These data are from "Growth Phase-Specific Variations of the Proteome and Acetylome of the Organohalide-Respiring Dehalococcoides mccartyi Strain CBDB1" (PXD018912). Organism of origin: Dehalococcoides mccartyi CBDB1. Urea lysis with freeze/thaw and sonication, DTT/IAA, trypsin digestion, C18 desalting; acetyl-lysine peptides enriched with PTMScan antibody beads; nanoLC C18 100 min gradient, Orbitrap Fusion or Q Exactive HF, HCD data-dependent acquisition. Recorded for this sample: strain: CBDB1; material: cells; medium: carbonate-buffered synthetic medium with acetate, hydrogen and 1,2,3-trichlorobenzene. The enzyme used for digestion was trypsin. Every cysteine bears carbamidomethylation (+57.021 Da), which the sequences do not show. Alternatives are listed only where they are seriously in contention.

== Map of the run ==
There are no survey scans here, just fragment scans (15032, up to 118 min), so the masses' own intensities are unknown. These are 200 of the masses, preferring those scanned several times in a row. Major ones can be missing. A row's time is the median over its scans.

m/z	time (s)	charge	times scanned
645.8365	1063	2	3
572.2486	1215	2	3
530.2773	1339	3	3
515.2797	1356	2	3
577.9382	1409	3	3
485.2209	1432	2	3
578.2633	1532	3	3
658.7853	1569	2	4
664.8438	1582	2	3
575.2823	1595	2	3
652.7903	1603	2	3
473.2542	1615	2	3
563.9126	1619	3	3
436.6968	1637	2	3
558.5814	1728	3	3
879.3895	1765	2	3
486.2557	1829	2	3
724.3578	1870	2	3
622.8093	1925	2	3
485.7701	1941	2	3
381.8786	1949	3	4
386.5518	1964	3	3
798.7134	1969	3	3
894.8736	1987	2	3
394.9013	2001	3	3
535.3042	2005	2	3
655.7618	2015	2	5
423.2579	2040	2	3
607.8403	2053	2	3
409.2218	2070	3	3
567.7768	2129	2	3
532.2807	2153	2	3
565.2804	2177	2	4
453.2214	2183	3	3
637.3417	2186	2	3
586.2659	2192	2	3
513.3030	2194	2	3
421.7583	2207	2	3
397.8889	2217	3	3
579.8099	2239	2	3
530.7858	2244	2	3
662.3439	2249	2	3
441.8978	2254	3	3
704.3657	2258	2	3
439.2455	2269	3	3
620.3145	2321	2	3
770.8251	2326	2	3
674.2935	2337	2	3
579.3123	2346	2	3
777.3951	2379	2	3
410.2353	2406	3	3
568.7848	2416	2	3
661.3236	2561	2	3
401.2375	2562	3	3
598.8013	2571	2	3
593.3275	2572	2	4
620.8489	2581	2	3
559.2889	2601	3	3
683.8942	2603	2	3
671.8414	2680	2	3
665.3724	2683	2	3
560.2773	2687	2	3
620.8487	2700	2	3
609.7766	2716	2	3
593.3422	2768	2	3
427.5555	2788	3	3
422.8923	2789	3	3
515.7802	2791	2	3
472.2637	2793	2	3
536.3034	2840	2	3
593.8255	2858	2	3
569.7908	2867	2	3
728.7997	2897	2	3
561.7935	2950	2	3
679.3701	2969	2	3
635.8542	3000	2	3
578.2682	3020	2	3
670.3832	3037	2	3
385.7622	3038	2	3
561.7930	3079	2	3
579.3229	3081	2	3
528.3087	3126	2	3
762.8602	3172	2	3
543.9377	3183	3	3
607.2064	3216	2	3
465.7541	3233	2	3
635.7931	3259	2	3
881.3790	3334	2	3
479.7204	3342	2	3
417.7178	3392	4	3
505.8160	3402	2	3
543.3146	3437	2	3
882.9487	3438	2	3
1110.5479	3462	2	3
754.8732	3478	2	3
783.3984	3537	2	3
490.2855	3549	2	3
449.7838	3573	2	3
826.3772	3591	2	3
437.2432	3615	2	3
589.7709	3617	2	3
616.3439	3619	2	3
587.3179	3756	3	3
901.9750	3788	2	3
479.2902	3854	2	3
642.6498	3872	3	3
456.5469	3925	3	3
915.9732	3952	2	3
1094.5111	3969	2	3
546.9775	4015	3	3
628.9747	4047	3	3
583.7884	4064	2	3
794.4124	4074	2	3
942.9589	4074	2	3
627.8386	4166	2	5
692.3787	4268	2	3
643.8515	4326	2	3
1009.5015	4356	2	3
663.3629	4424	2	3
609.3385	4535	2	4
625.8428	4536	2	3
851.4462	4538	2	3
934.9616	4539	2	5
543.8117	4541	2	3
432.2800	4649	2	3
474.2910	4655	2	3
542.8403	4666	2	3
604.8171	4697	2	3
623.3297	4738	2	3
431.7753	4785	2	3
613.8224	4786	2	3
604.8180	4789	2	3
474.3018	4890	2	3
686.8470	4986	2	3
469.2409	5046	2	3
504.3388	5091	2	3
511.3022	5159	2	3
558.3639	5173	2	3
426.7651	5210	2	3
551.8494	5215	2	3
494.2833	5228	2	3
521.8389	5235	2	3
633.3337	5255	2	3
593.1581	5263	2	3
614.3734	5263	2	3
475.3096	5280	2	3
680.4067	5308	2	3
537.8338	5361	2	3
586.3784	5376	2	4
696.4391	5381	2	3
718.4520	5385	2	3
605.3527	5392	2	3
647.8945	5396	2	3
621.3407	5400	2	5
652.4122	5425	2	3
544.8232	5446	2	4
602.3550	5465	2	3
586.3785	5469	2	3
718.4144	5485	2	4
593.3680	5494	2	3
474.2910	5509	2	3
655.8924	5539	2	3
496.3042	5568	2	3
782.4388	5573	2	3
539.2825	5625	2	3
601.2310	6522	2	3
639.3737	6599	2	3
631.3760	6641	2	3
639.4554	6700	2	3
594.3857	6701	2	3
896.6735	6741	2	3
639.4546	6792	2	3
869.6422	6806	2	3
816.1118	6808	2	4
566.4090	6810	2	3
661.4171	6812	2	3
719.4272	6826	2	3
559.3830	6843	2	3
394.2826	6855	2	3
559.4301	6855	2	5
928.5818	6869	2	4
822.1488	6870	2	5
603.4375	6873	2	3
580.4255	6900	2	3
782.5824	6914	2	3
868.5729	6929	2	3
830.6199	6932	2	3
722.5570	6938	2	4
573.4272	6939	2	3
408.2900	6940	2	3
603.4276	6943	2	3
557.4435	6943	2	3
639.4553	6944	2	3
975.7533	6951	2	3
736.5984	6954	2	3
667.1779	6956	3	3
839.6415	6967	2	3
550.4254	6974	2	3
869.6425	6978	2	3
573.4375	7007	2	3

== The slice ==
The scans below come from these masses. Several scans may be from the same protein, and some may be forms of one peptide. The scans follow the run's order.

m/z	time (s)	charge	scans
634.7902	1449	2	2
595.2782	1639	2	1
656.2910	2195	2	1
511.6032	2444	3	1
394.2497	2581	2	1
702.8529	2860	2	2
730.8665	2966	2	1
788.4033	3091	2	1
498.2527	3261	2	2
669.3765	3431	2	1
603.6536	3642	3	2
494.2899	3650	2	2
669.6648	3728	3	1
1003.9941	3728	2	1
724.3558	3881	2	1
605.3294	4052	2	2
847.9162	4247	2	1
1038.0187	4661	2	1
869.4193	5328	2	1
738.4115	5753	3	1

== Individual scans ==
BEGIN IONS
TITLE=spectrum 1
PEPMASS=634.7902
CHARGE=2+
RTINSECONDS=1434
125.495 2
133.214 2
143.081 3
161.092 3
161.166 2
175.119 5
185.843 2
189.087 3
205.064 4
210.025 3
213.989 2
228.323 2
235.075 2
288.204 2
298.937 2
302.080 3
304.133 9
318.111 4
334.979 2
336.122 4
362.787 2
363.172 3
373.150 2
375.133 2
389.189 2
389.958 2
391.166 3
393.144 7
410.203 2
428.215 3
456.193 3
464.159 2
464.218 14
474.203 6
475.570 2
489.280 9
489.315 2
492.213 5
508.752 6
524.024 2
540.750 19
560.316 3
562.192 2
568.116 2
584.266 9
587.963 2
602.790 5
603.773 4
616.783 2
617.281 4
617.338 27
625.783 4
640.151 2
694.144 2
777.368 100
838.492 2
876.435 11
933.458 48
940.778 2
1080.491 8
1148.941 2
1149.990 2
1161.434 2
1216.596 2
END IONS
Assigned peaks:
y1 +R	175.12
y2 +I	288.20
y4 +SN	489.28
y5 +A	560.32
y6 +G	617.34
y7 +C	777.37
y7^2	389.19
y8 +V	876.44
y9 +G	933.46
y10 +M(+15.99)	1080.49
y10^2	540.75
y11^2 +S	584.27
b2 +TS	189.09
b3 +M(+15.99)	336.12
b4 +G	393.14
b5 +V	492.21
y10-CH4SO^2	508.75
b3-H2O	318.11
b4-H2O	375.13
b5-CH4SO	428.22
b5-H2O	474.20
a2	161.09
a5	464.22
parent-CH4SO^2	602.79
parent-H2O^2	625.78
int M(+15.99)G	205.06
int SM(+15.99)	235.08
int M(+15.99)GV	304.13
int SM(+15.99)GV	391.17
Candidate peptides:
1) TSM(+15.99)GVCGASNIR | firm, 99%
Protein: IMP dehydrogenase family protein (cbdbA329, A0A916KLT5)

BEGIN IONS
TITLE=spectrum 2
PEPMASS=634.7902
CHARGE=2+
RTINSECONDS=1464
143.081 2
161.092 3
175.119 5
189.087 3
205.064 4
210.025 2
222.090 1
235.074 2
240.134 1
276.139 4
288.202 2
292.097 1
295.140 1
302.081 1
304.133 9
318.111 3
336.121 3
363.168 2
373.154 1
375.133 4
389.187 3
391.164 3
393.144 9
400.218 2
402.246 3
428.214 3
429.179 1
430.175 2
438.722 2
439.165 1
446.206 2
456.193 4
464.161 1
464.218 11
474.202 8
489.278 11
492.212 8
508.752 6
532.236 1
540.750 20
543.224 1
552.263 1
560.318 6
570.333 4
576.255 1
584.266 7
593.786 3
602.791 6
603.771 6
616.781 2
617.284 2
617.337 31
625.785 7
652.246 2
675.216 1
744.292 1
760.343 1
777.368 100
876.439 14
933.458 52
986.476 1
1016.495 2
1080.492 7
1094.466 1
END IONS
The same precursor as scan 1. Shared peaks include that scan's y6, y7, y7^2, y8, y9, y10, y10^2 and y11^2.
Assigned peaks:
y1 +R	175.12
y2 +I	288.20
y3 +N	402.25
y4 +S	489.28
y5 +A	560.32
y6 +G	617.34
y7 +C	777.37
y7^2	389.19
y8 +V	876.44
y8^2	438.72
y9 +G	933.46
y10 +M(+15.99)	1080.49
y10^2	540.75
y11^2 +S	584.27
b2 +TS	189.09
b3 +M(+15.99)	336.12
b4 +G	393.14
b5 +V	492.21
b6 +C	652.25
b11	1094.47
y7-NH3	760.34
y10-CH4SO	1016.50
y10-CH4SO^2	508.75
y10-NH3^2	532.24
y11-CH4SO^2	552.26
b3-H2O	318.11
b4-H2O	375.13
b5-CH4SO	428.21
b5-H2O	474.20
a2	161.09
a5	464.22
parent-CH4SO^2	602.79
parent-H2O^2	625.79
int M(+15.99)G	205.06
int SM(+15.99)	235.07
int SM(+15.99)G	292.10
int M(+15.99)GV	304.13
int SM(+15.99)GV	391.16
int M(+15.99)GVC	464.16
Candidate peptides:
1) TSM(+15.99)GVCGASNIR | firm, 99%
Protein: IMP dehydrogenase family protein (cbdbA329, A0A916KLT5)

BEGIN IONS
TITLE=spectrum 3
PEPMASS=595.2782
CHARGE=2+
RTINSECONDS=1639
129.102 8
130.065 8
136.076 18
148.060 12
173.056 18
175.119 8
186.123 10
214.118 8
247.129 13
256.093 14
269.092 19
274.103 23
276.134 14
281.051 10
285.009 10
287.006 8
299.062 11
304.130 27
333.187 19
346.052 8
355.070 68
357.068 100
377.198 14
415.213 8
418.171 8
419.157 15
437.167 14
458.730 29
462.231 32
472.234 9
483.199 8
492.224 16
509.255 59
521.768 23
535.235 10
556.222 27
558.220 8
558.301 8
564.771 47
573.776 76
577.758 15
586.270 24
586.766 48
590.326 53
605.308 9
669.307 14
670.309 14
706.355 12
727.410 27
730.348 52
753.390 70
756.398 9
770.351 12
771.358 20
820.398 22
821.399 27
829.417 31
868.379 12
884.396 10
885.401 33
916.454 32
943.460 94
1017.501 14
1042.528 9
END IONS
Assigned peaks:
y1 +R	175.12
y3 +TG	333.19
y4 +E	462.23
y5 +K	590.33
y6 +Y	753.39
y6^2	377.20
y7 +Y	916.45
y7^2	458.73
y8 +T	1017.50
y8^2	509.26
b1 +(+43.01)-E	173.06
b2 +T	274.10
b3 +Y	437.17
b2-H2O	256.09
b3-H2O	419.16
parent-H2O^2	586.27
parent-NH3^2	586.77
imm(Y)	136.08
Candidate peptides:
1) (+43.01)-ETYYKETGR | good, 85%
2) another sequence or form | speculative, 15%
Protein: IMP dehydrogenase family protein (cbdbA329, A0A916KLT5)

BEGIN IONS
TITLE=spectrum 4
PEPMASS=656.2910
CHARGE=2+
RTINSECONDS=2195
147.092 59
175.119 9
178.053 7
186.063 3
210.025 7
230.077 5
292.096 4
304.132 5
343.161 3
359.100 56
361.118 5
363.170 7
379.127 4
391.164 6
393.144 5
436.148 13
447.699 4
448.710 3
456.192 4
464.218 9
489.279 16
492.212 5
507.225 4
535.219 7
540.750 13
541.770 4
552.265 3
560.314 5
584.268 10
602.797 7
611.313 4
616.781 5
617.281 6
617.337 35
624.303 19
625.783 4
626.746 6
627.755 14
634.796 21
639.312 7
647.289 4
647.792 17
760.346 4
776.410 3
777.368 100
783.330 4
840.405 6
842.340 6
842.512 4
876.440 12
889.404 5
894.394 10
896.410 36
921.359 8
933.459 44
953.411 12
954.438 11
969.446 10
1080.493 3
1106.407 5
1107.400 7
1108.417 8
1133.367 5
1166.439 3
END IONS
Against scan 1, this peptide measures about 43.00 Da heavier. Recurring here: that scan's y5, y6, y7, y8, y9, y10, y10^2 and y11^2. Moved by the same mass: scan 1's b3 to 379.13, b4 to 436.15, b5 to 535.22.
Assigned peaks:
y1 +R	175.12
y4 +SNI	489.28
y5 +A	560.31
y6 +G	617.34
y7 +C	777.37
y8 +V	876.44
y9 +G	933.46
y10 +M(+15.99)	1080.49
y10^2	540.75
y11^2 +S	584.27
b3 +(+43.01)-TSM(+15.99)	379.13
b4 +G	436.15
b5 +V	535.22
y7-NH3	760.35
y11-CH4SO^2	552.27
b3-H2O	361.12
a5	507.23
parent-H2O^2	647.29
int SM(+15.99)G	292.10
int M(+15.99)GV	304.13
int SM(+15.99)GV	391.16
Candidate peptides:
1) (+43.01)-TSM(+15.99)GVCGASNIR | good, 85%
2) another sequence or form | speculative, 15%
Protein: IMP dehydrogenase family protein (cbdbA329, A0A916KLT5)

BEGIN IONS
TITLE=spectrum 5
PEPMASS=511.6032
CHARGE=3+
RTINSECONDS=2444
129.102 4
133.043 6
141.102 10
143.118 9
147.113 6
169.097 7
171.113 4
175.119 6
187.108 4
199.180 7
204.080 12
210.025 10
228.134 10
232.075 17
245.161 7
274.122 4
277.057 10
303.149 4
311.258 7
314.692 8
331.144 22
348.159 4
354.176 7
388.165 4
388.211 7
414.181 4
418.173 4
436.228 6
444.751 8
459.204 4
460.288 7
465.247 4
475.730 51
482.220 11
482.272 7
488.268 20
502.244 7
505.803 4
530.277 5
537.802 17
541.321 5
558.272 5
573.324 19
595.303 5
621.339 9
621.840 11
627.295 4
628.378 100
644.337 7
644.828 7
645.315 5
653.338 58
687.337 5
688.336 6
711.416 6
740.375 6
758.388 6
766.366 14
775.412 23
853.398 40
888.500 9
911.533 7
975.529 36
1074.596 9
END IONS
Assigned peaks:
y1 +K	147.11
y4 +NAK	460.29
y6 +PA	628.38
y6^2	314.69
y7 +M(+15.99)	775.41
y7^2	388.21
y8 +L	888.50
y8^2	444.75
y9 +S	975.53
y9^2	488.27
y10 +V	1074.60
y10^2	537.80
y11^2 +A	573.32
y12^2 +C	653.34
b3 +GGI	228.13
b4 +C	388.17
b5 +A	459.20
b6 +V	558.27
b8 +SL	758.39
y1-H2O	129.10
y7-CH4SO	711.42
y9-CH4SO	911.53
y10-CH4SO^2	505.80
y11-CH4SO^2	541.32
y12-CH4SO^2	621.34
y12-H2O^2	644.34
y12-NH3^2	644.83
b7-H2O	627.30
b8-H2O	740.38
a6	530.28
int PA-CO	141.10
int GI-CO	143.12
int PA	169.10
int GI	171.11
int VS	187.11
int CA-CO	204.08
int CA	232.08
int IC	274.12
int GIC	331.14
int SLM(+15.99)	348.16
int PANA	354.18
int CAVS	418.17
int PANAK	482.27
imm(C(cam))	133.04
y12-CH4SO^2 iso1	621.84
Candidate peptides:
1) GGICAVSLM(+15.99)PANAKK | tentative, 50%
2) GGICAVSIM(+15.99)PANAKK | tentative, 50%
Protein: IMP dehydrogenase family protein (cbdbA329, A0A916KLT5)

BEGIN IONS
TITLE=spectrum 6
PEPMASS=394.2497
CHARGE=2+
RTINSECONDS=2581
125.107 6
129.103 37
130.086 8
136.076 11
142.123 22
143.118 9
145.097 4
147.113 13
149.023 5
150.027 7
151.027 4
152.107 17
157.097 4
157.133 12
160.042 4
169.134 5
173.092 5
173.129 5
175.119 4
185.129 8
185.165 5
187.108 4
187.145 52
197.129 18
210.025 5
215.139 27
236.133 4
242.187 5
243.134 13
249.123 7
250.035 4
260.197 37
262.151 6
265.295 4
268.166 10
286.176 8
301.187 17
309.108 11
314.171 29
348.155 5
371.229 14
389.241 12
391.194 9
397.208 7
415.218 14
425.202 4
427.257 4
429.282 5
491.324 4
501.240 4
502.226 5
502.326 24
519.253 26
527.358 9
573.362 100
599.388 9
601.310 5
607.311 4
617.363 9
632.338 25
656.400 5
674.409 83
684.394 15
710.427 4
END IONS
Assigned peaks:
y1 +K	147.11
y2 +L	260.20
y3 +E	389.24
y4 +L	502.33
y5 +A	573.36
y6 +T	674.41
b2 +LT	215.14
b3 +A	286.18
y1-H2O	129.10
y1-NH3	130.09
y2-H2O	242.19
y3-H2O	371.23
y6-H2O	656.40
b2-H2O	197.13
b3-H2O	268.17
a2	187.15
int TA-CO	145.10
int AL-CO	157.13
int TA	173.09
int AL	185.13
int LE	243.13
int ALE	314.17
int TALE	415.22
int ALEL	427.26
Candidate peptides:
1) LTALELK | firm, 99%
Protein: Methylthioribose-1-phosphate isomerase (mtnA, Q3ZZT1)
Looks chimeric with: IYKDSIEQGLKPGK [z=4] - y3 301.19, y4 429.28, y6 599.39, b5 607.31

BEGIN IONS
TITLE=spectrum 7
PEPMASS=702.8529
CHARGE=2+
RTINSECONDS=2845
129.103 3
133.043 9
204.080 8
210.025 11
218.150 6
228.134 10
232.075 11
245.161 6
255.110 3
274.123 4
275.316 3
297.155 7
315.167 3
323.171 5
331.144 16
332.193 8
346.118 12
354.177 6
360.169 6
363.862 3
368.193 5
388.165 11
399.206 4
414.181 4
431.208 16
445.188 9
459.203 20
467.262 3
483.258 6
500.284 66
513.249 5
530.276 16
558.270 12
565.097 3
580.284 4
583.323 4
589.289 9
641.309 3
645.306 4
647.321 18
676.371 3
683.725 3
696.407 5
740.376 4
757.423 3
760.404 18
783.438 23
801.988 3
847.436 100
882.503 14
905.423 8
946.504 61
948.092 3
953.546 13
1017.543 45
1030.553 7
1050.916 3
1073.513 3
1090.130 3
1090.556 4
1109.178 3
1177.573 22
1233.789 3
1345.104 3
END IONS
Assigned peaks:
y2 +AK	218.15
y3 +N	332.19
y5 +PA	500.28
y6 +M(+15.99)	647.32
y7 +L	760.40
y8 +S	847.44
y9 +V	946.50
y10 +A	1017.54
y11 +C	1177.57
y11^2	589.29
b3 +GGI	228.13
b4 +C	388.17
b5 +A	459.20
b6 +V	558.27
b7 +S	645.31
b9 +LM(+15.99)	905.42
b11 +PA	1073.51
y1-H2O	129.10
y3-NH3	315.17
y5-NH3	483.26
y6-CH4SO	583.32
y7-CH4SO	696.41
y8-CH4SO	783.44
y9-CH4SO	882.50
y10-CH4SO	953.55
y11-H2O^2	580.28
b8-H2O	740.38
a4	360.17
a5	431.21
a6	530.28
int CA-CO	204.08
int CA	232.08
int IC	274.12
int GIC	331.14
int PANA	354.18
imm(C(cam))	133.04
Candidate peptides:
1) GGICAVSLM(+15.99)PANAK | tentative, 50%
2) GGICAVSIM(+15.99)PANAK | tentative, 50%
Protein: IMP dehydrogenase family protein (cbdbA329, A0A916KLT5)

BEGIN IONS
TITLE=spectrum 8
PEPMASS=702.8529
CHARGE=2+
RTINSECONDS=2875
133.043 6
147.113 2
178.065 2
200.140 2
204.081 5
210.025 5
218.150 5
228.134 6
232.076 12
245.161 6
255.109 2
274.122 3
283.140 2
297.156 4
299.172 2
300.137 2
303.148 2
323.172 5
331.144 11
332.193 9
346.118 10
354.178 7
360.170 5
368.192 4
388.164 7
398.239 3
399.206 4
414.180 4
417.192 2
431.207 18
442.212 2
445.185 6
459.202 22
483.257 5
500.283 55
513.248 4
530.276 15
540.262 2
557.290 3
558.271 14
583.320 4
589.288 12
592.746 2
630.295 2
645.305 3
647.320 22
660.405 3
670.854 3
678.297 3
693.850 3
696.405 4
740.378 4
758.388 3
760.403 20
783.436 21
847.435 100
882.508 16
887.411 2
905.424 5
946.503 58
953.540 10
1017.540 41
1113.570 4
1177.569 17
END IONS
Assigned peaks:
y1 +K	147.11
y2 +A	218.15
y3 +N	332.19
y5 +PA	500.28
y6 +M(+15.99)	647.32
y7 +L	760.40
y8 +S	847.44
y9 +V	946.50
y10 +A	1017.54
y11 +C	1177.57
y11^2	589.29
b3 +GGI	228.13
b4 +C	388.16
b5 +A	459.20
b6 +V	558.27
b7 +S	645.31
b8 +L	758.39
b9 +M(+15.99)	905.42
y5-NH3	483.26
y6-CH4SO	583.32
y6-NH3	630.30
y7-CH4SO	696.41
y8-CH4SO	783.44
y9-CH4SO	882.51
y10-CH4SO	953.54
y11-CH4SO	1113.57
y11-CH4SO^2	557.29
b6-H2O	540.26
b8-H2O	740.38
b9-H2O	887.41
a3	200.14
a4	360.17
a5	431.21
a6	530.28
parent-CH4SO^2	670.85
parent-H2O^2	693.85
int CA-CO	204.08
int CA	232.08
int IC	274.12
int PAN	283.14
int GIC	331.14
int PANA	354.18
imm(C(cam))	133.04
Candidate peptides:
1) GGICAVSLM(+15.99)PANAK | tentative, 50%
2) GGICAVSIM(+15.99)PANAK | tentative, 50%
Protein: IMP dehydrogenase family protein (cbdbA329, A0A916KLT5)

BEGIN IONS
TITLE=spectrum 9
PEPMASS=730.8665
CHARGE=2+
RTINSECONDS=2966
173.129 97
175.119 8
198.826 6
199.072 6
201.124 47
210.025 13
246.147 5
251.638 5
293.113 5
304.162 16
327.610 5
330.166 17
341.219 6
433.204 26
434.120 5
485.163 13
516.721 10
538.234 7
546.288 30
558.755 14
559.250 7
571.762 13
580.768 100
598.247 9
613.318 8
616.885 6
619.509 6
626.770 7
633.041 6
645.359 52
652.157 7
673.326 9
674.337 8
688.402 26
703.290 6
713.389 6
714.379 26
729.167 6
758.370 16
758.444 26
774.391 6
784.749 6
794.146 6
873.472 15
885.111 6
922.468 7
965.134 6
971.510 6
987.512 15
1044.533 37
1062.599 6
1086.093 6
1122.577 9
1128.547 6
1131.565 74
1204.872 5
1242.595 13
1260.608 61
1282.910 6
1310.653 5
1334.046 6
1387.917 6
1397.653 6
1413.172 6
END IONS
Assigned peaks:
y1 +R	175.12
y2 +E	304.16
y3 +E	433.20
y4 +I	546.29
y5 +V	645.36
y6 +I	758.44
y7 +D	873.47
y8 +N	987.51
y9 +G	1044.53
y10 +S	1131.57
y11 +E	1260.61
b2 +SI	201.12
b3 +E	330.17
b7	703.29
y11-H2O	1242.60
a2	173.13
Candidate peptides:
1) SIESGNDIVIEER | firm, 99%
Protein: Methylthioribose-1-phosphate isomerase (mtnA, Q3ZZT1)

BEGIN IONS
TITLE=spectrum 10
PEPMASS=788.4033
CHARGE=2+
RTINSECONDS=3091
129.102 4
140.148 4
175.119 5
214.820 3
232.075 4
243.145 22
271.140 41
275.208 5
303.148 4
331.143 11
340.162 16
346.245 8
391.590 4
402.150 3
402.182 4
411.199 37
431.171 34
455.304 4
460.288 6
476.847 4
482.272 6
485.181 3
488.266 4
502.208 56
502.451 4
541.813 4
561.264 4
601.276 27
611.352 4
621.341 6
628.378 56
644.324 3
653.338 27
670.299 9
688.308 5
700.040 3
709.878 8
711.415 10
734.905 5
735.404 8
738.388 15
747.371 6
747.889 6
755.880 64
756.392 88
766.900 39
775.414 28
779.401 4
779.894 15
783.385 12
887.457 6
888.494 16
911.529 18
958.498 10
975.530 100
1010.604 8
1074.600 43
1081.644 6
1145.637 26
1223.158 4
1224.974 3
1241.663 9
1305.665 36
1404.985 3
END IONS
Assigned peaks:
y2 +KK	275.21
y3 +A	346.25
y4 +N	460.29
y6 +PA	628.38
y7 +M(+15.99)	775.41
y8 +L	888.49
y9 +S	975.53
y9^2	488.27
y10 +V	1074.60
y11 +A	1145.64
y12 +C	1305.67
y12^2	653.34
y13^2 +I	709.88
y14^2 +G	738.39
b3 +(+43.01)-GGI	271.14
b4 +C	431.17
b5 +A	502.21
b6 +V	601.28
b7 +S	688.31
y1-H2O	129.10
y6-NH3	611.35
y7-CH4SO	711.42
y9-CH4SO	911.53
y9-NH3	958.50
y10-CH4SO	1010.60
y11-CH4SO	1081.64
y12-CH4SO	1241.66
y12-CH4SO^2	621.34
b7-H2O	670.30
b8-H2O	783.39
a3	243.15
parent-H2O^2	779.40
parent-NH3^2	779.89
int CA	232.08
int GIC	331.14
int GICA	402.18
int PANAK	482.27
Candidate peptides:
1) (+43.01)-GGICAVSLM(+15.99)PANAKK | tentative, 45%
2) (+43.01)-GGICAVSIM(+15.99)PANAKK | tentative, 45%
Protein: IMP dehydrogenase family protein (cbdbA329, A0A916KLT5)

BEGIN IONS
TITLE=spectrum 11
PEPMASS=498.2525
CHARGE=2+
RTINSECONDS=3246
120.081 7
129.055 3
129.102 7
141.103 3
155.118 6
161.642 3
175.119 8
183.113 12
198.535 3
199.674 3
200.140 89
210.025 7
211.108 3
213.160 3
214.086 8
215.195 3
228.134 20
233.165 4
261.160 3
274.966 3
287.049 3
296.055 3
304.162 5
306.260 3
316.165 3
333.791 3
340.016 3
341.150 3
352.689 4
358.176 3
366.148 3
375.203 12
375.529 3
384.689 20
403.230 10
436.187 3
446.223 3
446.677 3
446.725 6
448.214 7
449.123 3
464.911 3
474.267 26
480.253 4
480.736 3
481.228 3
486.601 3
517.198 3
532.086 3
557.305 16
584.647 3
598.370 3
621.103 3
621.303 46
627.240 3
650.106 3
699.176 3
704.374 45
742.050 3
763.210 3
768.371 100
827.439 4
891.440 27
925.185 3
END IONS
Assigned peaks:
y1 +R	175.12
y2 +E	304.16
y3 +V	403.23
y4 +A	474.27
y5 +M(+15.99)	621.30
y6 +F	768.37
y6^2	384.69
b2 +NL	228.13
b3 +F	375.20
y5-CH4SO	557.31
y6-CH4SO	704.37
y6-CH4SO^2	352.69
b2-NH3	211.11
b3-NH3	358.18
a2	200.14
int LF-CO	233.17
int LF	261.16
int FM(+15.99)A	366.15
imm(F)	120.08
Candidate peptides:
1) NLFM(+15.99)AVER | firm, 99%
Protein: Methylthioribose-1-phosphate isomerase (mtnA, Q3ZZT1)

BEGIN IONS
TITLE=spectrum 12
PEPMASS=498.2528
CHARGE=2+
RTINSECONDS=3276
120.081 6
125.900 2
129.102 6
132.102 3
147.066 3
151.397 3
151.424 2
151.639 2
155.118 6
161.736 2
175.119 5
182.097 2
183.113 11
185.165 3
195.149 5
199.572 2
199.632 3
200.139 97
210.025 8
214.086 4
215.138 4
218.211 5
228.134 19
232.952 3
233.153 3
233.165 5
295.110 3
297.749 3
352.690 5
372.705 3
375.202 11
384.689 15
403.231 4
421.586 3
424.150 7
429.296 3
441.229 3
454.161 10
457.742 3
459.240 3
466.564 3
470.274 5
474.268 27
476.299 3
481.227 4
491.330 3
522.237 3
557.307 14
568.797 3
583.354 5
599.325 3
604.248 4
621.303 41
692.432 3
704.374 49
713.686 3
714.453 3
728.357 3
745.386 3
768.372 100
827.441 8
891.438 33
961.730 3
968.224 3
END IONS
Same precursor as scan 11. The peaks in common include that scan's b2, b3, y1, y3, y4, y5, y6 and y6^2.
Assigned peaks:
y1 +R	175.12
y3 +VE	403.23
y4 +A	474.27
y5 +M(+15.99)	621.30
y6 +F	768.37
y6^2	384.69
y7^2 +L	441.23
b2 +NL	228.13
b3 +F	375.20
b4 +M(+15.99)	522.24
y5-CH4SO	557.31
y6-CH4SO	704.37
y6-CH4SO^2	352.69
a2	200.14
int FM(+15.99)	295.11
imm(F)	120.08
Candidate peptides:
1) NLFM(+15.99)AVER | firm, 99%
Protein: Methylthioribose-1-phosphate isomerase (mtnA, Q3ZZT1)

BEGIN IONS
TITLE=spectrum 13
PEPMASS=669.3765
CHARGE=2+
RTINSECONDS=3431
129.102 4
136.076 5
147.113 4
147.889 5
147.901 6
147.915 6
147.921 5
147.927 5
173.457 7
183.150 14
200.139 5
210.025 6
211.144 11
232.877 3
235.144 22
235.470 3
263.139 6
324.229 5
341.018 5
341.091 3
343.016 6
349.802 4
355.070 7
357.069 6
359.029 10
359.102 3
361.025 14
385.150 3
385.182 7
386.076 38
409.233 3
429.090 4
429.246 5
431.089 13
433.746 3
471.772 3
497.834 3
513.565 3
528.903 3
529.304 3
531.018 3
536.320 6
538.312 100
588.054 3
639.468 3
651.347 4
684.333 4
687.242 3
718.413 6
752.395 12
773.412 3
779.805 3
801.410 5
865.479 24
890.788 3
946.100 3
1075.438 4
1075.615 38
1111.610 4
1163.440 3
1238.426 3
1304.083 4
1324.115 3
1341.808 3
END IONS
Assigned peaks:
y1 +K	147.11
y5	536.32
y6 +D	651.35
y7 +T	752.40
y8 +I	865.48
y10 +PI	1075.62
y10^2	538.31
b2 +YV	263.14
y1-H2O	129.10
y10-H2O^2	529.30
a2	235.14
int PI-CO	183.15
int PI	211.14
int PII	324.23
imm(Y)	136.08
Candidate peptides:
1) YVPIITDGGFKK | good, 95%
Protein: IMP dehydrogenase family protein (cbdbA329, A0A916KLT5)

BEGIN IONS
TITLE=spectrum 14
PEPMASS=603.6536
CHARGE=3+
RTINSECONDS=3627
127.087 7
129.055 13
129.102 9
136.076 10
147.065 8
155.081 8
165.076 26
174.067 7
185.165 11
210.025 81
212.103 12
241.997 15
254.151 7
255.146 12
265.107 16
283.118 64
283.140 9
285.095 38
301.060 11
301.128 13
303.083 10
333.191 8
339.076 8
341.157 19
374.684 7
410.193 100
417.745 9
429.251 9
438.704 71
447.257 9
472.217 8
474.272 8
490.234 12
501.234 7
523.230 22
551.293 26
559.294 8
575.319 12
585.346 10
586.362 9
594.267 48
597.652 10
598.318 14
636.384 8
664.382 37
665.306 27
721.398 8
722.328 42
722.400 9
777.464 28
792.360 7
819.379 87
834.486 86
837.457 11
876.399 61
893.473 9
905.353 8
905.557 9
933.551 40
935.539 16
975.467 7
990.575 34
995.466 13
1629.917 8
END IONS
Assigned peaks:
y4	523.23
y5 +A	594.27
y6 +A	665.31
y7 +G	722.33
y8 +P	819.38
y8^2	410.19
y9 +G	876.40
y9^2	438.70
y10 +V	975.47
b6	551.29
b7 +I	664.38
b8 +I	777.46
b9 +G	834.49
b9^2	417.75
b10 +V	933.55
b11 +G	990.58
a7	636.38
a10	905.56
parent-H2O^3	597.65
int GP-CO	127.09
int GP	155.08
int GPG	212.10
int VGP	254.15
int GPGA	283.14
Candidate peptides:
1) TGVHGVIIGVGPGAACTSR | firm, 99%
Protein: IMP dehydrogenase family protein (cbdbA329, A0A916KLT5)

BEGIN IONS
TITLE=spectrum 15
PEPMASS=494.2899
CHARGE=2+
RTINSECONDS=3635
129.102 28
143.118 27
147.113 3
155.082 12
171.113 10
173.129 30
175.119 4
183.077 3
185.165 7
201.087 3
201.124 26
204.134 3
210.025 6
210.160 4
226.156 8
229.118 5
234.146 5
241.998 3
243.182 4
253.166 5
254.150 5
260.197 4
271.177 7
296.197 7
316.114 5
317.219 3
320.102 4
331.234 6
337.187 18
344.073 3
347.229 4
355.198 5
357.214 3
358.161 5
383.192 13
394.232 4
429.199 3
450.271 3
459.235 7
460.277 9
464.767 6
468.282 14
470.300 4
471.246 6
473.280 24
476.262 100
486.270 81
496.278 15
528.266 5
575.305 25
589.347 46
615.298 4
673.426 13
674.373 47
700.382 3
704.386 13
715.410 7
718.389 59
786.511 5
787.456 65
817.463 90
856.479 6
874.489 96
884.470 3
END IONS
Assigned peaks:
y1 +K	147.11
y2 +L	260.20
y3 +A	331.23
y4 +E	460.28
y5 +D	575.31
y6 +V	674.37
y7 +L	787.46
y7^2	394.23
y8 +S	874.49
b2 +IS	201.12
y1-H2O	129.10
y8-H2O	856.48
b3-H2O	296.20
a2	173.13
int DEA	316.11
int DEAL	429.20
Candidate peptides:
1) ISLVDEALK | firm, 99%
Protein: Methylthioribose-1-phosphate isomerase (mtnA, Q3ZZT1)
Looks chimeric with: AVLDEIISK [z=2] - b2 171.11, y2 234.15, y3 347.23, b5 528.27, y6 704.39, y7 817.46

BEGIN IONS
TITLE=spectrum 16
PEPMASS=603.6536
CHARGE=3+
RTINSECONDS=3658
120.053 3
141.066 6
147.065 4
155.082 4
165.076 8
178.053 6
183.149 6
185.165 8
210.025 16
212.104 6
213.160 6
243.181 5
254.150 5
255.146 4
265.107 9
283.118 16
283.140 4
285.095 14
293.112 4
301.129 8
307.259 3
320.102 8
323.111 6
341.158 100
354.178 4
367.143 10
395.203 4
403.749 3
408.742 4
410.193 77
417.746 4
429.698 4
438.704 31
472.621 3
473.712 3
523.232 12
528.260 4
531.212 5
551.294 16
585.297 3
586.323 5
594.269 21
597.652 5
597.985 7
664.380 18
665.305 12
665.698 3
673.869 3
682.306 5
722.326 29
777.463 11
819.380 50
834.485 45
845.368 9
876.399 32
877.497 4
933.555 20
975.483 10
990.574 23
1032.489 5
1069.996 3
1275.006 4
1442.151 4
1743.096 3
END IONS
The same precursor as scan 14. Recurring here: that scan's y4, y5, y6, y7, y8, y8^2, y9 and y9^2.
Assigned peaks:
y4	523.23
y5 +A	594.27
y6 +A	665.31
y7 +G	722.33
y8 +P	819.38
y8^2	410.19
y9 +G	876.40
y9^2	438.70
y11 +GV	1032.49
b4	395.20
b6 +GV	551.29
b7 +I	664.38
b8 +I	777.46
b9 +G	834.49
b9^2	417.75
b10 +V	933.56
b11 +G	990.57
y9-H2O^2	429.70
b2-H2O	141.07
b9-H2O^2	408.74
parent-H2O^3	597.65
int GP	155.08
int VI-CO	185.17
int GPG	212.10
int VI	213.16
int VGP	254.15
int GPGA	283.14
parent-H2O^3 iso1	597.99
Candidate peptides:
1) TGVHGVIIGVGPGAACTSR | firm, 99%
Protein: IMP dehydrogenase family protein (cbdbA329, A0A916KLT5)

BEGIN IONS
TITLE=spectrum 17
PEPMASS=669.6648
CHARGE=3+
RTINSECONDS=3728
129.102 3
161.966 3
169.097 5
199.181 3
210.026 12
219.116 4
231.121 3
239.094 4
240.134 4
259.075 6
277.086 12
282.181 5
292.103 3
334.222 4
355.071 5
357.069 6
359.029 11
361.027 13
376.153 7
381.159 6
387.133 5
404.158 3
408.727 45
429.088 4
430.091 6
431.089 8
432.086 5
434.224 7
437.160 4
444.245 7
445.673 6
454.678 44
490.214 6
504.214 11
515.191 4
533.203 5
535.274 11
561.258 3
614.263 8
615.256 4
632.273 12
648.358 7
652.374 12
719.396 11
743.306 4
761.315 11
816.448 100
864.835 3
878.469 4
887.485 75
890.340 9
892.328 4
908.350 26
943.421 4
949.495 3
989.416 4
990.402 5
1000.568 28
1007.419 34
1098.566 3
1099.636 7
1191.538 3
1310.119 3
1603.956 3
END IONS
Assigned peaks:
y4	434.22
y5 +T	535.27
y6 +I	648.36
y7 +A	719.40
y8 +P	816.45
y8^2	408.73
y9 +A	887.49
y9^2	444.25
y10 +I	1000.57
y11 +V	1099.64
b2 +EM(+15.99)	277.09
b4 +QQ	533.20
b5 +V	632.27
b6 +E	761.32
b7 +M(+15.99)	908.35
b8 +V	1007.42
b10 +IA	1191.54
y1-H2O	129.10
b2-H2O	259.08
b3-H2O	387.13
b4-H2O	515.19
b5-H2O	614.26
b6-H2O	743.31
b7-H2O	890.34
b8-CH4SO	943.42
b8-H2O	989.42
int AP	169.10
int APA	240.13
int IAP	282.18
int VEM(+15.99)	376.15
int M(+15.99)QQ	404.16
int QVEM(+15.99)	504.21
Candidate peptides:
1) EM(+15.99)QQVEM(+15.99)VIAPAITTEGK | firm, 99%
Protein: IMP dehydrogenase family protein (cbdbA329, A0A916KLT5)

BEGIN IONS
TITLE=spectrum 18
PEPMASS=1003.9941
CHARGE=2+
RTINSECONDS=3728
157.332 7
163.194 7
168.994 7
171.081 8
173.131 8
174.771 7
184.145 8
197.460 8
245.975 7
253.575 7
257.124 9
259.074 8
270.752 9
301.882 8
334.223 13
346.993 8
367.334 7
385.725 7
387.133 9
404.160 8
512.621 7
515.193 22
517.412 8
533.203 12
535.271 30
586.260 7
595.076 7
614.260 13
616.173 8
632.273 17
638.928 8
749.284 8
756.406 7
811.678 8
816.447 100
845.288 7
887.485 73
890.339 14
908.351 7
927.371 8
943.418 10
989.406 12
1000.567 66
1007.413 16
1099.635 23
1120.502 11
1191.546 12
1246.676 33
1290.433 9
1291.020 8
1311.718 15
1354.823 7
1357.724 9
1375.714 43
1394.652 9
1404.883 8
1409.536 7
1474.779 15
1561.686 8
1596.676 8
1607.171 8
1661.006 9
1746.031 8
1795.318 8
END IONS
The same neutral mass as scan 17, in a different charge state and at about the same time. The peaks in common include that scan's b7, b8, b10, y5, y8, y9, y10 and y11.
Assigned peaks:
y5	535.27
y8 +PAI	816.45
y9 +A	887.49
y10 +I	1000.57
y11 +V	1099.64
y12 +M(+15.99)	1246.68
y13 +E	1375.71
y14 +V	1474.78
b4	533.20
b5 +V	632.27
b7 +EM(+15.99)	908.35
b8 +V	1007.41
b9 +I	1120.50
b10 +A	1191.55
y13-CH4SO	1311.72
b2-H2O	259.07
b3-H2O	387.13
b4-H2O	515.19
b5-H2O	614.26
b7-H2O	890.34
b8-CH4SO	943.42
b8-H2O	989.41
int QQ	257.12
int M(+15.99)QQ	404.16
Candidate peptides:
1) EM(+15.99)QQVEM(+15.99)VIAPAITTEGK | good, 90%
Protein: IMP dehydrogenase family protein (cbdbA329, A0A916KLT5)

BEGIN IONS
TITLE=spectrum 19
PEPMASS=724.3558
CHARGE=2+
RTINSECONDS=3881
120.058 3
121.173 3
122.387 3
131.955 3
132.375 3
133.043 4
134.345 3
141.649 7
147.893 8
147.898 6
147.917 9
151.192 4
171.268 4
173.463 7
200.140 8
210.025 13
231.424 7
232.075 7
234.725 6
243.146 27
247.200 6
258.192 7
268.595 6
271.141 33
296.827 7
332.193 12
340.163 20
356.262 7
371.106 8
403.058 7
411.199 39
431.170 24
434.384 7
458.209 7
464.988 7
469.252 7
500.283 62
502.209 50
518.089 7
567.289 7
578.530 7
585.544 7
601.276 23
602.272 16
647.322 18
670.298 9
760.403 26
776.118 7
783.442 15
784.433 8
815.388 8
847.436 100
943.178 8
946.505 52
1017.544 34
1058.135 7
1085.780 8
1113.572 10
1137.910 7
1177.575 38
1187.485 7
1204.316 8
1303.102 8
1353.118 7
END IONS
Assigned peaks:
y3 +NAK	332.19
y5 +PA	500.28
y6 +M(+15.99)	647.32
y7 +L	760.40
y8 +S	847.44
y9 +V	946.51
y10 +A	1017.54
y11 +C	1177.58
b3 +(+43.01)-GGI	271.14
b4 +C	431.17
b5 +A	502.21
b6 +V	601.28
y2-H2O	200.14
y8-CH4SO	783.44
y11-CH4SO	1113.57
b7-H2O	670.30
a3	243.15
int CA	232.08
imm(C(cam))	133.04
Candidate peptides:
1) (+43.01)-GGICAVSLM(+15.99)PANAK | tentative, 45%
2) (+43.01)-GGICAVSIM(+15.99)PANAK | tentative, 45%
Protein: IMP dehydrogenase family protein (cbdbA329, A0A916KLT5)

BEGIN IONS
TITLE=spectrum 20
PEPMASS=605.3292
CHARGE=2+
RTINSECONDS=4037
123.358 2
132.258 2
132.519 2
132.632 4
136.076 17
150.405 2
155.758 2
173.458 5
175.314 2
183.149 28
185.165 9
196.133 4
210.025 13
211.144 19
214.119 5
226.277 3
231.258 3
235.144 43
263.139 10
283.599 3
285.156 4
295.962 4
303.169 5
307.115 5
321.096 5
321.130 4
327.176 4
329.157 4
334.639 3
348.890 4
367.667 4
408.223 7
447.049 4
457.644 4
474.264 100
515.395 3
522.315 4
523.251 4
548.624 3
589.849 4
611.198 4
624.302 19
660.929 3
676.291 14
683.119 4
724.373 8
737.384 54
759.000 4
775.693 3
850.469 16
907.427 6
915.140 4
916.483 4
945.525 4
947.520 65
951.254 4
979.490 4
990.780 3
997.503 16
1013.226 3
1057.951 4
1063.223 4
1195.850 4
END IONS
Against scan 13, this peptide measures about 128.09 Da lighter. Recurring here: that scan's b2. Shifted by that mass: that scan's y5 to 408.22 (y4 here), y6 to 523.25 (y5 here), y7 to 624.30 (y6 here), y8 to 737.38 (y7 here), y10 to 947.52 (y9 here).
Assigned peaks:
y4	408.22
y5 +D	523.25
y6 +T	624.30
y7 +I	737.38
y8 +I	850.47
y9 +P	947.52
y9^2	474.26
b2 +YV	263.14
b9	916.48
a2	235.14
int PI-CO	183.15
int PI	211.14
imm(Y)	136.08
Candidate peptides:
1) YVPIITDGGFK | firm, 99%
Protein: IMP dehydrogenase family protein (cbdbA329, A0A916KLT5)

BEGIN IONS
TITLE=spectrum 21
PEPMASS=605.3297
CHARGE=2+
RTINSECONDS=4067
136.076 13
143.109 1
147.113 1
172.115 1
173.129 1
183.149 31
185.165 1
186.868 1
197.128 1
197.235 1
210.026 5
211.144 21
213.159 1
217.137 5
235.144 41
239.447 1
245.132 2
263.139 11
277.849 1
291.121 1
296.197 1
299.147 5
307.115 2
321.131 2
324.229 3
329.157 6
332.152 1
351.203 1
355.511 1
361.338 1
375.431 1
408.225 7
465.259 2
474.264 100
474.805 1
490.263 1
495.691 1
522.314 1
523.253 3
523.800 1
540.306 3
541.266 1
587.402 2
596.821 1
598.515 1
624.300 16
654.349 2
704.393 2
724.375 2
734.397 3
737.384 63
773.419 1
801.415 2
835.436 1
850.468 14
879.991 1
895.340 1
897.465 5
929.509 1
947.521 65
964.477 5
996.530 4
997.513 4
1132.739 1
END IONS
Same precursor as scan 20. The peaks in common include scan 20's b2, y4, y5, y6, y7, y8, y9 and y9^2.
Assigned peaks:
y1 +K	147.11
y3 +GF	351.20
y4 +G	408.23
y5 +D	523.25
y6 +T	624.30
y7 +I	737.38
y8 +I	850.47
y9 +P	947.52
y9^2	474.26
y10^2 +V	523.80
b2 +YV	263.14
y9-H2O	929.51
y9-H2O^2	465.26
a2	235.14
parent-NH3^2	596.82
int PI-CO	183.15
int VP	197.13
int PI	211.14
int PII	324.23
int PIITD	540.31
imm(Y)	136.08
Candidate peptides:
1) YVPIITDGGFK | firm, 99%
Protein: IMP dehydrogenase family protein (cbdbA329, A0A916KLT5)

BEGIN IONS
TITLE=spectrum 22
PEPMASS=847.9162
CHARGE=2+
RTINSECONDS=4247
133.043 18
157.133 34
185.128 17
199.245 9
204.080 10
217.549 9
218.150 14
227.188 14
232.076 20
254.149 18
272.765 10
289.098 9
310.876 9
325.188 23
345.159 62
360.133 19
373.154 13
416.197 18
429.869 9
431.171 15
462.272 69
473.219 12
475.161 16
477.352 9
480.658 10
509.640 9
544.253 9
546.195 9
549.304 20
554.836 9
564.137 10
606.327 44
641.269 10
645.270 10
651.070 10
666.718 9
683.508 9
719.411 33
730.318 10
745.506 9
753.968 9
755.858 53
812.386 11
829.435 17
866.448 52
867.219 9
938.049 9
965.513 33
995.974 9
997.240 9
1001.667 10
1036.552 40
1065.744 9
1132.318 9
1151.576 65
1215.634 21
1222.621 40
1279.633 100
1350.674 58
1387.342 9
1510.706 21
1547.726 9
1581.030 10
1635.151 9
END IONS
Assigned peaks:
y2 +AK	218.15
y4 +PF	462.27
y5 +S	549.30
y6 +G	606.33
y7 +L	719.41
y8 +M(+15.99)	866.45
y9 +V	965.51
y10 +A	1036.55
y11 +D	1151.58
y12 +A	1222.62
y13 +G	1279.63
y14 +A	1350.67
y15 +C	1510.71
y15^2	755.86
b2 +AI	185.13
b3 +C	345.16
b4 +A	416.20
b5 +G	473.22
b6 +A	544.25
b8 +DA	730.32
y13-CH4SO	1215.63
b7-H2O	641.27
a2	157.13
int CA-CO	204.08
int CA	232.08
int CAG	289.10
int CAGA	360.13
imm(C(cam))	133.04
Candidate peptides:
1) AICAGADAVM(+15.99)LGSPFAK | firm, 99%
Protein: IMP dehydrogenase family protein (cbdbA329, A0A916KLT5)

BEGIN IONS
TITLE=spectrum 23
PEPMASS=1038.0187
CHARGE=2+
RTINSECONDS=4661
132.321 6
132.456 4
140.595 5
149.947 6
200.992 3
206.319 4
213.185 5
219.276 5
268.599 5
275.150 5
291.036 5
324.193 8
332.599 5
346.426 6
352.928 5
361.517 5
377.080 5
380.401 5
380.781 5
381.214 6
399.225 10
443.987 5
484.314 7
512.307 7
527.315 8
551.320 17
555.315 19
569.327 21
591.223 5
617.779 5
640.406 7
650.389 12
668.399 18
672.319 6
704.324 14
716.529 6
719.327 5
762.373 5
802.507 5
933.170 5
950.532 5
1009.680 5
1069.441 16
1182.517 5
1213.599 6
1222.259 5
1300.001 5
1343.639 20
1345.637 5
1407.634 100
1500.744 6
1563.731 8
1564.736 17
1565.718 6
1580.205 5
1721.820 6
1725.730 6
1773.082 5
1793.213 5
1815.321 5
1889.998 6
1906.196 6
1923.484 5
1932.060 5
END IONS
Assigned peaks:
y10	1069.44
y11 +I	1182.52
y13 +PQ	1407.63
y13^2	704.32
y15 +GV	1563.73
b4	399.23
b5 +I	512.31
b6 +G	569.33
b7 +V	668.40
y13-CH4SO	1343.64
y13-CH4SO^2	672.32
b3-H2O	324.19
b4-H2O	381.21
b6-H2O	551.32
b7-H2O	650.39
a5	484.31
a7	640.41
Candidate peptides:
1) EVLGIGVPQITASM(+15.99)DCAAAR | good, 90%
Protein: IMP dehydrogenase family protein (cbdbA329, A0A916KLT5)

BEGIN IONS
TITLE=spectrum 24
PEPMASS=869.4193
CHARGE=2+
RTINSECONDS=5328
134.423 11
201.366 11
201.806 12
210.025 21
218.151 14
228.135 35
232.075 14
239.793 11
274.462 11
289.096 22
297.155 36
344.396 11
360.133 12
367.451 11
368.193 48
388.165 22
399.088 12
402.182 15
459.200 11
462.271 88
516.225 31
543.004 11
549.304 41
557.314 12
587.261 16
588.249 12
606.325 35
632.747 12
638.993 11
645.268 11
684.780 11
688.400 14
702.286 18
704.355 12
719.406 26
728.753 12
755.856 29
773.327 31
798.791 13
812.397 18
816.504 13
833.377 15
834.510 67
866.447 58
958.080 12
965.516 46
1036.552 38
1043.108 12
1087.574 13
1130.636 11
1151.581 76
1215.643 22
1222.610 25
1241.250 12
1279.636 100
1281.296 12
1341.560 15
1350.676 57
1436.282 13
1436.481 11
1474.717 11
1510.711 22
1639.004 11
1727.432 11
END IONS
Compared with scan 22, this peptide measures about 43.01 Da heavier. Recurring here: that scan's y9, y10, y11, y12, y13, y14, y15 and y15^2. Moved by the same mass: that scan's b2 to 228.14, b3 to 388.17, b4 to 459.20, b5 to 516.23, b6 to 587.26.
Assigned peaks:
y2 +AK	218.15
y4 +PF	462.27
y5 +S	549.30
y6 +G	606.33
y7 +L	719.41
y8 +M(+15.99)	866.45
y9 +V	965.52
y10 +A	1036.55
y11 +D	1151.58
y12 +A	1222.61
y13 +G	1279.64
y14 +A	1350.68
y15 +C	1510.71
y15^2	755.86
y16^2 +I	812.40
b2 +(+43.01)-AI	228.14
b3 +C	388.17
b4 +A	459.20
b5 +G	516.23
b6 +A	587.26
b7 +D	702.29
b8 +A	773.33
y11-CH4SO	1087.57
y13-CH4SO	1215.64
int CA	232.08
int CAG	289.10
int CAGA	360.13
int ICAG	402.18
Candidate peptides:
1) (+43.01)-AICAGADAVM(+15.99)LGSPFAK | fair, 75%
2) another sequence or form | speculative, 25%
Protein: IMP dehydrogenase family protein (cbdbA329, A0A916KLT5), if the peptide is right

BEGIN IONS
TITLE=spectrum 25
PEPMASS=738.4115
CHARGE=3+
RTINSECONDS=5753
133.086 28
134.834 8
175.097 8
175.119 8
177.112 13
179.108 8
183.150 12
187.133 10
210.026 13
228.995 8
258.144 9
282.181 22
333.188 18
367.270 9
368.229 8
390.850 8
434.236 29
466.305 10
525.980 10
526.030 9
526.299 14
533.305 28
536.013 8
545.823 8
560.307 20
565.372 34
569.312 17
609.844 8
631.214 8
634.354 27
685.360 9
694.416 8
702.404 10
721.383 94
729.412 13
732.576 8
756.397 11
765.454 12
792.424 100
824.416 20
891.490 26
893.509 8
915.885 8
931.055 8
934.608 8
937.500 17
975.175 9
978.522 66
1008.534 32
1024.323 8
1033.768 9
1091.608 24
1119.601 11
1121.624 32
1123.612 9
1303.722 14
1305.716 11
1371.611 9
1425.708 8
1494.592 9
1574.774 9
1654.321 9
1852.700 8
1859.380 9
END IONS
Assigned peaks:
y1 +R	175.12
y3 +SA	333.19
y4 +T	434.24
y5 +V	533.31
y6 +T	634.35
y7 +S	721.38
y8 +A	792.42
y9 +V	891.49
y10 +S	978.52
y11 +I	1091.61
b3 +LAP	282.18
b5 +IA	466.31
b6 +V	565.37
b7 +E	694.42
b8 +A	765.45
b10 +GA	893.51
b11 +D	1008.53
b12 +I	1121.62
b14-H2O	1303.72
int SVA	258.14
Candidate peptides:
1) LAPIAVEAGADIISVASTVTSAR as its M+1 isotope | firm, 99%
Protein: IMP dehydrogenase family protein (cbdbA329, A0A916KLT5)

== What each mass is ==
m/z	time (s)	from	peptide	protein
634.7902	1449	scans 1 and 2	TSM(+15.99)GVCGASNIR	cbdbA329
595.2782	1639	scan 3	(+43.01)-ETYYKETGR	cbdbA329
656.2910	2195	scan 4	(+43.01)-TSM(+15.99)GVCGASNIR	cbdbA329
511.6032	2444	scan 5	GGICAVSLM(+15.99)PANAKK (I or L uncertain)	cbdbA329
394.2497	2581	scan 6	LTALELK	mtnA
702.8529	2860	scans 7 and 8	GGICAVSLM(+15.99)PANAK (I or L uncertain)	cbdbA329
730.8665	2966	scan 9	SIESGNDIVIEER	mtnA
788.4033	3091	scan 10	(+43.01)-GGICAVSLM(+15.99)PANAKK (I or L uncertain)	cbdbA329
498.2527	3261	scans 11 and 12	NLFM(+15.99)AVER	mtnA
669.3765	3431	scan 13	YVPIITDGGFKK	cbdbA329
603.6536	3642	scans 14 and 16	TGVHGVIIGVGPGAACTSR	cbdbA329
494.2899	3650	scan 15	ISLVDEALK	mtnA
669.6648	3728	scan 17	EM(+15.99)QQVEM(+15.99)VIAPAITTEGK	cbdbA329
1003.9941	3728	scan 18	EM(+15.99)QQVEM(+15.99)VIAPAITTEGK	cbdbA329
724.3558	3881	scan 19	(+43.01)-GGICAVSLM(+15.99)PANAK (I or L uncertain)	cbdbA329
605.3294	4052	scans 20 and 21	YVPIITDGGFK	cbdbA329
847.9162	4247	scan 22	AICAGADAVM(+15.99)LGSPFAK	cbdbA329
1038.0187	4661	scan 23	EVLGIGVPQITASM(+15.99)DCAAAR	cbdbA329
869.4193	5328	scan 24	(+43.01)-AICAGADAVM(+15.99)LGSPFAK (uncertain)	cbdbA329, if the peptide is right
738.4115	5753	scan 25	LAPIAVEAGADIISVASTVTSAR as its M+1 isotope	cbdbA329

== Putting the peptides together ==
- Scans 1, 2, 3, 4, 5, 7, 8, 10, 13, 14, 16, 17, 18, 19, 20, 21, 22, 23 and 25: 11 peptides of IMP dehydrogenase family protein (cbdbA329, A0A916KLT5). These scans cover residues 129-166, 205-264, 271-287 and 344-373 of its 381 residues. Scan 24 may belong here too.
- Scans 6, 9, 11, 12 and 15: 4 peptides of Methylthioribose-1-phosphate isomerase (mtnA, Q3ZZT1). These scans cover residues 92-99, 115-123, 196-202 and 273-285 of its 332 residues.